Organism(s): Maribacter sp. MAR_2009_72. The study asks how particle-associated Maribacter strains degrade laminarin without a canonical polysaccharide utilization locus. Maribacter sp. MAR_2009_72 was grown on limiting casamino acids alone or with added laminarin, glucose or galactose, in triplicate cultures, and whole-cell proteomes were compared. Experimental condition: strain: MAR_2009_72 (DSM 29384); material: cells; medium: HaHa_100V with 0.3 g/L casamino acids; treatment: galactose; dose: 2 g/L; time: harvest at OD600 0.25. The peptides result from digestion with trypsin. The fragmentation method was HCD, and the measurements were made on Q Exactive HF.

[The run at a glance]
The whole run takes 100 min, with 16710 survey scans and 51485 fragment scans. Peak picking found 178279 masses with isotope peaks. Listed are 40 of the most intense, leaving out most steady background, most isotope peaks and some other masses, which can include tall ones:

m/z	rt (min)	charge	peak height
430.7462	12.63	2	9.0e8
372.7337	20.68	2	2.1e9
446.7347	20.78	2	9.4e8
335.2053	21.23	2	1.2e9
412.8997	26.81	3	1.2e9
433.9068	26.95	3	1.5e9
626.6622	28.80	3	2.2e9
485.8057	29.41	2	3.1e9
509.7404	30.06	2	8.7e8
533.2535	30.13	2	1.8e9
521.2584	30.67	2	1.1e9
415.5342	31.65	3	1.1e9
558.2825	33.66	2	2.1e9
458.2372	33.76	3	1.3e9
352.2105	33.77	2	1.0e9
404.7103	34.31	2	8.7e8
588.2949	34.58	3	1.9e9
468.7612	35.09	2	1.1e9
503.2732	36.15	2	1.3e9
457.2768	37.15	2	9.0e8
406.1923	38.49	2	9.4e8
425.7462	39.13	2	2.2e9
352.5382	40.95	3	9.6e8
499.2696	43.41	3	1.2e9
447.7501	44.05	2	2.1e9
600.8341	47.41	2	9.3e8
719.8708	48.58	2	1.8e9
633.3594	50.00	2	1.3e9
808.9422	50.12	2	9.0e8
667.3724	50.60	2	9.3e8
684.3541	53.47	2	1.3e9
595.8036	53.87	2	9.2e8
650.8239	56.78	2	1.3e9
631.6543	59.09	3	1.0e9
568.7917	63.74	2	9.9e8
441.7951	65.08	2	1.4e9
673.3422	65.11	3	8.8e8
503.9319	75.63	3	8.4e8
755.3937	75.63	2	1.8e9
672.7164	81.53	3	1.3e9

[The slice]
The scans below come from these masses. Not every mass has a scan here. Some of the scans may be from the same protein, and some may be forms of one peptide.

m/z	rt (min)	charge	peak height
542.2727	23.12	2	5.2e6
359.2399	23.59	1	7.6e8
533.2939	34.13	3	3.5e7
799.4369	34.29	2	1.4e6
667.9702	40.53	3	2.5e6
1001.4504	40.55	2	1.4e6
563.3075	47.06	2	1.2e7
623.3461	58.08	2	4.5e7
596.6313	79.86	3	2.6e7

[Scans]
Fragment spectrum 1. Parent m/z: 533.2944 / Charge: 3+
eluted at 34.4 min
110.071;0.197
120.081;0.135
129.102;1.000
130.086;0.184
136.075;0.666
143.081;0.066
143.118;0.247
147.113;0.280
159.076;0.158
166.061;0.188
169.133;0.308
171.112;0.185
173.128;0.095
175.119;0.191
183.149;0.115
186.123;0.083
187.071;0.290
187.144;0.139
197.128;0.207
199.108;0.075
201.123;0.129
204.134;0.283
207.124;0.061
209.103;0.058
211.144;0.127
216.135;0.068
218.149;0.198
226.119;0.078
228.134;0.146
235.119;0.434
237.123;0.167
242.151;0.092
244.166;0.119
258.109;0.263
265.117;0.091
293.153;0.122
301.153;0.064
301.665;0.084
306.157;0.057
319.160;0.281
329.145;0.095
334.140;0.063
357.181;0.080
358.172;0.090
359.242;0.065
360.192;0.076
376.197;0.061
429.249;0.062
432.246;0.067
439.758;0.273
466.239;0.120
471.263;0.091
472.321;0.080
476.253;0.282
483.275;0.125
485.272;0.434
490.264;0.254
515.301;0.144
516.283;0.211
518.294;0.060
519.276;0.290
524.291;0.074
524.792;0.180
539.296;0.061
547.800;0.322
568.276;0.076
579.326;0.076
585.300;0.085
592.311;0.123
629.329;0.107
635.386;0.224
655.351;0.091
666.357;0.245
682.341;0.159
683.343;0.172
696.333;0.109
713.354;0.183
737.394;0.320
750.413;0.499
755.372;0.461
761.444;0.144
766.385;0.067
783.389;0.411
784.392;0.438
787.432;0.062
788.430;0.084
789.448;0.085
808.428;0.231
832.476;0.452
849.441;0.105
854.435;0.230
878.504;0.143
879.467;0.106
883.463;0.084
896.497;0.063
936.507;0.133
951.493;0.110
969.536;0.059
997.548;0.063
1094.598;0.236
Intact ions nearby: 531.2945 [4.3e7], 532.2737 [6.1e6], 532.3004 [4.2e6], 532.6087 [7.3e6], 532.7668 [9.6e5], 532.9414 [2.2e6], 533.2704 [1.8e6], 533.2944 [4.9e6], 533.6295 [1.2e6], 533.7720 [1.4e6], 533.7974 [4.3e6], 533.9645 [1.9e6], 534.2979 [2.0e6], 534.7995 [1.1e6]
Top candidate: VAGLYPTLQHTGNVK
Probability correct: 99%
Next best: -
Interpreted peaks: 110.071 (immonium H) | 129.102 (y(1)-H2O) | 130.086 (y(1)-NH3) | 136.075 (immonium Y) | 143.118 (a(2)) | 147.113 (y(1)) | 171.112 (b(2)) | 228.134 (b(3)) | 490.264 (y(9)-H2O 2+) | 518.294 (y(5)) | 547.800 (y(10) 2+) | 629.329 (y(11) 2+) | 655.351 (y(6)) | 766.385 (y(7)-NH3) | 879.467 (y(8)-NH3) | 896.497 (y(8)) | 997.548 (y(9)) | 1094.598 (y(10))
Further peaks fit a co-eluting peptide: IPVYYGQPK (2+, m/z 532.79): 211.144 (b(2)) | 244.166 (y(2)) | 592.311 (y(5)) | 755.372 (y(6)) | 854.435 (y(7)) | 951.493 (y(8))

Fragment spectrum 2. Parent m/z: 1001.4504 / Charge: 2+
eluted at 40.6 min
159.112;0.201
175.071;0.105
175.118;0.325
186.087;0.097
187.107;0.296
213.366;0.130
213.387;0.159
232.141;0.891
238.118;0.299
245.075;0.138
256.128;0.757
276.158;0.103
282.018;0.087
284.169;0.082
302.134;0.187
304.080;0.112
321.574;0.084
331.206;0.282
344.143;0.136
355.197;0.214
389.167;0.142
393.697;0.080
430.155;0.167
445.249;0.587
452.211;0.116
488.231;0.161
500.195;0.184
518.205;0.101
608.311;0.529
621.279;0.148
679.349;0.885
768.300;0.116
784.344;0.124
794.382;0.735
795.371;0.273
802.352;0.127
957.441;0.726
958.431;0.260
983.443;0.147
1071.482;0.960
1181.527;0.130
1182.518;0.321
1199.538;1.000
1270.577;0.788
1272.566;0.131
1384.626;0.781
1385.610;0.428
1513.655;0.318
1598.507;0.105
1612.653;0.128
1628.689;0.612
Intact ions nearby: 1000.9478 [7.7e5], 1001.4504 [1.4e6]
Top candidate: VSSVDENAQNYDAYNVGR via the M+1 peak
Probability correct: 99%
Next best: -
Interpreted peaks: 159.112 (a(2)) | 175.071 (int(SS)) | 175.118 (y(1)) | 186.087 (int(NA)) | 187.107 (b(2)) | 232.141 (y(2)) | 245.075 (int(DE)) | 256.128 (b(3)-H2O) | 302.134 (int(SVD)) | 331.206 (y(3)) | 344.143 (int(VDE)) | 355.197 (b(4)-H2O) | 389.167 (int(SSVD)) | 430.155 (int(DENA)) | 445.249 (y(4)) | 488.231 (b(5)) | 608.311 (y(5)) | 679.349 (y(6)) | 784.344 (b(8)-H2O) | 794.382 (y(7)) | 802.352 (b(8)) | 957.441 (y(8)) | 1071.482 (y(9)) | 1181.527 (y(10)-H2O) | 1182.518 (y(10)-NH3) | 1199.538 (y(10)) | 1270.577 (y(11)) | 1384.626 (y(12)) | 1513.655 (y(13)) | 1628.689 (y(14))

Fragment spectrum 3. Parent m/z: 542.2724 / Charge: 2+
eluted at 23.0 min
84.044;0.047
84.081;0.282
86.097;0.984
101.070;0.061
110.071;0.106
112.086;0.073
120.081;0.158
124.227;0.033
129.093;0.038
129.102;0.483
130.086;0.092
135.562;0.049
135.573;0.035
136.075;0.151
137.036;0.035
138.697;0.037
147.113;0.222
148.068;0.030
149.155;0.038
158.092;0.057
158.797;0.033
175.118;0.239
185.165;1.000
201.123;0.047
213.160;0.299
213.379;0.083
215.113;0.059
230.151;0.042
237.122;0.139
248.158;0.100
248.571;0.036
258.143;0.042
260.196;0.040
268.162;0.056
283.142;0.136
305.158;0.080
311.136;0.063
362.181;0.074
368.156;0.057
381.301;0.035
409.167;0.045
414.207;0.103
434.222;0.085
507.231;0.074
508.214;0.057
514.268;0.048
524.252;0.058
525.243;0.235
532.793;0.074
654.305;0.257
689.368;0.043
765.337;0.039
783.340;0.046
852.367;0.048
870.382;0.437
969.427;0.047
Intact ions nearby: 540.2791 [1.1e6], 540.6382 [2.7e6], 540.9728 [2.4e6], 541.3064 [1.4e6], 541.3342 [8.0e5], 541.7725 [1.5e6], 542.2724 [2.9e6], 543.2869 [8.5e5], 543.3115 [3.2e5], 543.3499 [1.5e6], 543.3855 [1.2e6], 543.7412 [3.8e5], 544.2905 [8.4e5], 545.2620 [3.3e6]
Top candidate: LVSEGYGETK via the M+1 peak
Probability correct: 99%
Next best: -
Interpreted peaks: 84.044 (immonium E-H2O) | 84.081 (immonium K-NH3) | 86.097 (immonium L/I) | 129.102 (y(1)-H2O) | 130.086 (y(1)-NH3) | 136.075 (immonium Y) | 147.113 (y(1)) | 185.165 (a(2)) | 213.160 (b(2)) | 230.151 (y(2)-H2O) | 248.158 (y(2)) | 434.222 (y(4)) | 654.305 (y(6)) | 765.337 (y(7)-H2O) | 783.340 (y(7)) | 852.367 (y(8)-H2O) | 870.382 (y(8)) | 969.427 (y(9))

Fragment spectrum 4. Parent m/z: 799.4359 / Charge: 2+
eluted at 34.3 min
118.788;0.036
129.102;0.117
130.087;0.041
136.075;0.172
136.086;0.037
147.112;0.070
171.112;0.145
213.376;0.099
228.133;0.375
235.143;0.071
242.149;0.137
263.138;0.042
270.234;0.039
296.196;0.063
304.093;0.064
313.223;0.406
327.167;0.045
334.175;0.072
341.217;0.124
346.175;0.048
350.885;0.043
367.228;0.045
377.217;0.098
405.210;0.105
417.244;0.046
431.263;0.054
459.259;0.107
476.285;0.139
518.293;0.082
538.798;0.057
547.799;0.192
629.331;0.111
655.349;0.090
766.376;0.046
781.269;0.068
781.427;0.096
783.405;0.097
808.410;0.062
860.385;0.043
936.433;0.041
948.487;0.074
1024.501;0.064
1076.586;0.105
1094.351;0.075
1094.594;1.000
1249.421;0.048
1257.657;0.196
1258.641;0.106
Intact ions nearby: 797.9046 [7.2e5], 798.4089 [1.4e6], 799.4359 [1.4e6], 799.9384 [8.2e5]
The same neutral mass as scan 1, at another charge and at about the same time. Shared peaks include that scan's b(2), b(3), y(1), y(5), y(6), y(10), y(10) 2+ and y(11) 2+.
Top candidate: VAGLYPTLQHTGNVK
Probability correct: 99%
Next best: -
Interpreted peaks: 129.102 (y(1)-H2O) | 130.087 (y(1)-NH3) | 136.075 (immonium Y) | 147.112 (y(1)) | 171.112 (b(2)) | 228.133 (b(3)) | 242.149 (int(LQ)) | 313.223 (a(4)) | 334.175 (int(GLY)) | 341.217 (b(4)) | 405.210 (int(AGLY)) | 417.244 (y(4)) | 518.293 (y(5)) | 538.798 (y(10)-H2O 2+) | 547.799 (y(10) 2+) | 629.331 (y(11) 2+) | 655.349 (y(6)) | 766.376 (y(7)-NH3) | 783.405 (y(7)) | 1076.586 (y(10)-H2O) | 1094.594 (y(10)) | 1257.657 (y(11))

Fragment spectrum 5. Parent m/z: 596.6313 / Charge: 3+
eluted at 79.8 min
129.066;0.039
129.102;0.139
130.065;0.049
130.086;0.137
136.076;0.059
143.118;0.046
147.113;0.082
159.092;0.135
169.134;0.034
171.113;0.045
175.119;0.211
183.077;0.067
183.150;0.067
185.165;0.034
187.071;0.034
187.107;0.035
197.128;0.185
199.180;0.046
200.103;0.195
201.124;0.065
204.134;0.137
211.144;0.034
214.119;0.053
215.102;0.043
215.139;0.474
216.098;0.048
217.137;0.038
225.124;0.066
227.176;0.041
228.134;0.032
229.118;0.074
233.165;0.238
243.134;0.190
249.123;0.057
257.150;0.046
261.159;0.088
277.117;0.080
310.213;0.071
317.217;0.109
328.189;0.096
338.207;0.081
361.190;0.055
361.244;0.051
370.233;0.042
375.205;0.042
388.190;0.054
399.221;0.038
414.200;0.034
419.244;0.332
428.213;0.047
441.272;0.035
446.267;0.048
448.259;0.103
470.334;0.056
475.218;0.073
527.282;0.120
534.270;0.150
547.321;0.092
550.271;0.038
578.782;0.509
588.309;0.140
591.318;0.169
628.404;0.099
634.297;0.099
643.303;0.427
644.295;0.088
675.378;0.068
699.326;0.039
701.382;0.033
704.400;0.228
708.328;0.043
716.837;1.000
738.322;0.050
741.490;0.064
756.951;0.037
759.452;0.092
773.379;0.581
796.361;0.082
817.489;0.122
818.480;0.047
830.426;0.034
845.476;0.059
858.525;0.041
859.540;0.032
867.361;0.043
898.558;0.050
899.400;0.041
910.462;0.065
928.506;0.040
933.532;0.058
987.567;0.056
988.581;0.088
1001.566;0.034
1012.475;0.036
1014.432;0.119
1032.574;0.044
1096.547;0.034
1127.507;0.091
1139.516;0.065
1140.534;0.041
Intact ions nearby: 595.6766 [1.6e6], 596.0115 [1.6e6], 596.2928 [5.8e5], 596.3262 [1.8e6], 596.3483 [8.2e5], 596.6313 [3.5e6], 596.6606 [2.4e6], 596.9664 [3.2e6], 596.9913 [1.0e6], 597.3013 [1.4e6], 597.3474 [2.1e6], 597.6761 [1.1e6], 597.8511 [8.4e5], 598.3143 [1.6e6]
Top candidate: ELIFEGFRFDDLMR
Probability correct: 99%
Next best: -
Interpreted peaks: 175.119 (y(1)) | 187.071 (int(EG)) | 199.180 (int(LI-CO)) | 201.124 (int(DL-CO)) | 215.139 (a(2)) | 225.124 (b(2)-H2O) | 227.176 (int(LI)) | 229.118 (int(DL)) | 233.165 (int(IF-CO)) | 243.134 (b(2)) | 249.123 (int(FE-CO)) | 261.159 (int(IF)) | 277.117 (int(FE)) | 338.207 (b(3)-H2O) | 419.244 (y(3)) | 534.270 (y(4)) | 550.271 (y(8) 2+) | 578.782 (y(9) 2+) | 634.297 (y(10)-H2O 2+) | 643.303 (y(10) 2+) | 708.328 (y(11)-NH3 2+) | 716.837 (y(11) 2+) | 773.379 (y(12) 2+) | 796.361 (y(6))

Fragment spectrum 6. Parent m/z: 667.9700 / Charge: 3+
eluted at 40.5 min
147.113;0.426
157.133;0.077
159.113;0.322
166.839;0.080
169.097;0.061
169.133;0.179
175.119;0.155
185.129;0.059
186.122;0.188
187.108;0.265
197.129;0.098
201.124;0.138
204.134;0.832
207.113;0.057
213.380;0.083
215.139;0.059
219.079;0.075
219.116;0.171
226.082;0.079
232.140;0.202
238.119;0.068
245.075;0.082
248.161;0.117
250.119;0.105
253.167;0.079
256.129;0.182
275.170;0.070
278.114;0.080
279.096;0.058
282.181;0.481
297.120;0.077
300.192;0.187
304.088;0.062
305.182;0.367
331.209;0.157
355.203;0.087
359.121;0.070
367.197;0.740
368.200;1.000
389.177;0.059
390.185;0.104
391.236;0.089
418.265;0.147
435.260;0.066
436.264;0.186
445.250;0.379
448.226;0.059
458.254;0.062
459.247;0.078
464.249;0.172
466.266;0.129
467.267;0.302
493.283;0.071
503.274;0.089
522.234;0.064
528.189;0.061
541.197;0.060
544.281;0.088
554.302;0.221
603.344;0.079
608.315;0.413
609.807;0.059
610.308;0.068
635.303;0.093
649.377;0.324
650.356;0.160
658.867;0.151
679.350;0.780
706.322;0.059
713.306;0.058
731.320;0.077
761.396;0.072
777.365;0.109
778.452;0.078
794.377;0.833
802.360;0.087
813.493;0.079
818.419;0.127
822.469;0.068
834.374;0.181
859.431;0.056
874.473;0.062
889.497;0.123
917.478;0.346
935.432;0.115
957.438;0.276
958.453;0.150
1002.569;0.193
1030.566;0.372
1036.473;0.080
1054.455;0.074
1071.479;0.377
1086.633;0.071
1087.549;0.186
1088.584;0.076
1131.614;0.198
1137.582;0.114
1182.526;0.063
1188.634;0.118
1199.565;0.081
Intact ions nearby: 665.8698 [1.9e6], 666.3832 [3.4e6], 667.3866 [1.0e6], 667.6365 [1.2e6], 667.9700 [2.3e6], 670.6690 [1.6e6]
Top candidate: VSSVDENAQNYDAYNVGR via the M+1 peak
Probability correct: 99%
Next best: -
Interpreted peaks: 159.113 (a(2)) | 169.097 (b(2)-H2O) | 175.119 (y(1)) | 187.108 (b(2)) | 232.140 (y(2)) | 256.129 (b(3)-H2O) | 331.209 (y(3)) | 359.121 (int(DEN)) | 389.177 (y(7)-NH3 2+) | 445.250 (y(4)) | 608.315 (y(5)) | 679.350 (y(6)) | 713.306 (b(7)-H2O) | 731.320 (b(7)) | 794.377 (y(7)) | 802.360 (b(8)) | 957.438 (y(8)) | 1054.455 (y(9)-NH3) | 1071.479 (y(9)) | 1182.526 (y(10)-NH3)

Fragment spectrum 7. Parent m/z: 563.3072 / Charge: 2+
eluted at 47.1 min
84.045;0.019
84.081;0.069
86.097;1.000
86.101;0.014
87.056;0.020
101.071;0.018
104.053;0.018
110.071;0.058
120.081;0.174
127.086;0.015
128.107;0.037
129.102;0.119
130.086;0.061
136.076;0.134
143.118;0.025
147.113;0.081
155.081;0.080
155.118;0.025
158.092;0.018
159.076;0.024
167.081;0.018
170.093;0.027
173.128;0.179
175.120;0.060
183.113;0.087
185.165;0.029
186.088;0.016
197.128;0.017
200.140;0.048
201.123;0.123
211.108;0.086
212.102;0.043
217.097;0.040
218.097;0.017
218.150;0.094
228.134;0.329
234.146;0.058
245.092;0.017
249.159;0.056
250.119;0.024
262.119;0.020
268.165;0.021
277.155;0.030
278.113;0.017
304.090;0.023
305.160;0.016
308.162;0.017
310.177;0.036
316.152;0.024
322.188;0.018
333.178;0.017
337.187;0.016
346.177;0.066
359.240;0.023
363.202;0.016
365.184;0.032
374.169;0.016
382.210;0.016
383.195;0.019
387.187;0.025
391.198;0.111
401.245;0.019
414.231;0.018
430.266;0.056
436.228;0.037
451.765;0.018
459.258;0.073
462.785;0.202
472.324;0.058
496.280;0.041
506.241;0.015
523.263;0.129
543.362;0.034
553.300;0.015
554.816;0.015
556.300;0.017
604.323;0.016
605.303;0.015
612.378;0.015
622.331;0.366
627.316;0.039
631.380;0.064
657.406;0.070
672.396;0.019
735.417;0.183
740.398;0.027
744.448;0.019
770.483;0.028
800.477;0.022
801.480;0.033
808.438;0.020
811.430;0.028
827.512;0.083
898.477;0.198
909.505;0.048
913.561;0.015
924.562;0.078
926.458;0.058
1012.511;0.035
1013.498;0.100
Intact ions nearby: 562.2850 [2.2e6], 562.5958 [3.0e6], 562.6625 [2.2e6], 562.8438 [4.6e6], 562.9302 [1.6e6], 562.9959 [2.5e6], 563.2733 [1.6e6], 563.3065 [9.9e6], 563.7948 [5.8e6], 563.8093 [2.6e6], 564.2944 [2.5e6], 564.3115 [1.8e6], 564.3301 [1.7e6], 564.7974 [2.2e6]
Top candidate: LNYIVSNFR
Probability correct: 99%
Next best: -
Interpreted peaks: 86.097 (immonium L/I) | 87.056 (immonium N) | 120.081 (immonium F) | 136.076 (immonium Y) | 158.092 (y(1)-NH3) | 175.120 (y(1)) | 200.140 (a(2)) | 211.108 (b(2)-NH3) | 228.134 (b(2)) | 249.159 (int(YI-CO)) | 250.119 (int(NY-CO)) | 262.119 (int(NF)) | 277.155 (int(YI)) | 278.113 (int(NY)) | 305.160 (y(2)-NH3) | 322.188 (y(2)) | 363.202 (a(3)) | 374.169 (b(3)-NH3) | 391.198 (b(3)) | 436.228 (y(3)) | 506.241 (y(4)-NH3) | 523.263 (y(4)) | 604.323 (y(5)-H2O) | 605.303 (y(5)-NH3) | 622.331 (y(5)) | 735.417 (y(6)) | 898.477 (y(7)) | 1012.511 (y(8))
Further peaks fit a co-eluting peptide: ISDALMSVYK (2+, m/z 563.79): 147.113 (y(1)) | 201.123 (b(2)) | 310.177 (y(2)) | 316.152 (b(3)) | 387.187 (b(4)) | 496.280 (y(4)) | 627.316 (y(5)) | 740.398 (y(6)) | 1013.498 (y(9))

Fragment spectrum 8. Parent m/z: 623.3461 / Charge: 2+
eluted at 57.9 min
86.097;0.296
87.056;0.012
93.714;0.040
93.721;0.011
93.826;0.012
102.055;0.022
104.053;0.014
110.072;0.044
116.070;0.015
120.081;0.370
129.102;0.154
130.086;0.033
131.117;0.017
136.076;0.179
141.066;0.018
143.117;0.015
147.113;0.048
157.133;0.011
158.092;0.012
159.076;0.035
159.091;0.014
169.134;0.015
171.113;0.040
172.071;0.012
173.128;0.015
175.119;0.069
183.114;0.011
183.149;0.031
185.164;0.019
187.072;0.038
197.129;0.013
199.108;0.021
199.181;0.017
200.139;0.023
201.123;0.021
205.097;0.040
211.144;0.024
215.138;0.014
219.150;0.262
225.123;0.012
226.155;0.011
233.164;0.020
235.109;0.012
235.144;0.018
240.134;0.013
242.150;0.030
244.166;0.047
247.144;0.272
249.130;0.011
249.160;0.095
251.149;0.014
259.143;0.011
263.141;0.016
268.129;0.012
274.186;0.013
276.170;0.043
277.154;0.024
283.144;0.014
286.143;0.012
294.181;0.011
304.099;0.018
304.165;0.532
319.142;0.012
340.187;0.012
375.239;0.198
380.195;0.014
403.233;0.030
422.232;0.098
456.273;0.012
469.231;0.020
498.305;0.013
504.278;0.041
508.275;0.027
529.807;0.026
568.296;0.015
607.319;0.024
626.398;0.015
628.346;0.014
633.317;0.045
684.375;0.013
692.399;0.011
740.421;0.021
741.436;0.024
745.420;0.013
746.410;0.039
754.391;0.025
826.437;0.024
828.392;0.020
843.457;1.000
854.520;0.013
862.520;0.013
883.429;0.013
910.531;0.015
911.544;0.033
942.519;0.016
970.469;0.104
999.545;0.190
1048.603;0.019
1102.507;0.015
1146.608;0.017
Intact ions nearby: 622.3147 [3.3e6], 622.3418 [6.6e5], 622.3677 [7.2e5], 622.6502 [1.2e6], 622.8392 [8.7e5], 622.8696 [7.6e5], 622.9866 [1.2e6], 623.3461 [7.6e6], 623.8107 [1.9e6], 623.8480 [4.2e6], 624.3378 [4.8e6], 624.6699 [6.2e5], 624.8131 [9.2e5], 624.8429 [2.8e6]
Top candidate: VFGVPLEEVTR
Probability correct: 99%
Next best: -
Interpreted peaks: 86.097 (immonium L/I) | 102.055 (immonium E) | 120.081 (immonium F) | 158.092 (y(1)-NH3) | 169.134 (int(VP-CO)) | 173.128 (int(VT-CO)) | 175.119 (y(1)) | 183.114 (int(VT-H2O)) | 183.149 (int(PL-CO)) | 197.129 (int(VP)) | 201.123 (int(VT)) | 205.097 (int(FG)) | 211.144 (int(PL)) | 219.150 (a(2)) | 247.144 (b(2)) | 259.143 (y(2)-NH3) | 276.170 (y(2)) | 304.165 (b(3)) | 340.187 (int(PLE)) | 375.239 (y(3)) | 403.233 (b(4)) | 422.232 (y(7) 2+) | 469.231 (int(PLEE)) | 504.278 (y(4)) | 568.296 (int(PLEEV)) | 633.317 (y(5)) | 746.410 (y(6)) | 826.437 (y(7)-NH3) | 843.457 (y(7)) | 942.519 (y(8)) | 999.545 (y(9)) | 1146.608 (y(10))

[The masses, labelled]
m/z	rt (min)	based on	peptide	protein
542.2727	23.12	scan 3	LVSEGYGETK via the M+1 peak	-
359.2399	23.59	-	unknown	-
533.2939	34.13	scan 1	VAGLYPTLQHTGNVK	-
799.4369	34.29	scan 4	VAGLYPTLQHTGNVK	-
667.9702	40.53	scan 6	VSSVDENAQNYDAYNVGR via the M+1 peak	-
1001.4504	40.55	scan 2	VSSVDENAQNYDAYNVGR via the M+1 peak	-
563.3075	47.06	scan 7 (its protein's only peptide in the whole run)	LNYIVSNFR	Copper-binding protein MbnP-like domain-containing protein (A0ABY0UY16) (rests on one peptide)
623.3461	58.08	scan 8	VFGVPLEEVTR	-
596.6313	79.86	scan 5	ELIFEGFRFDDLMR	-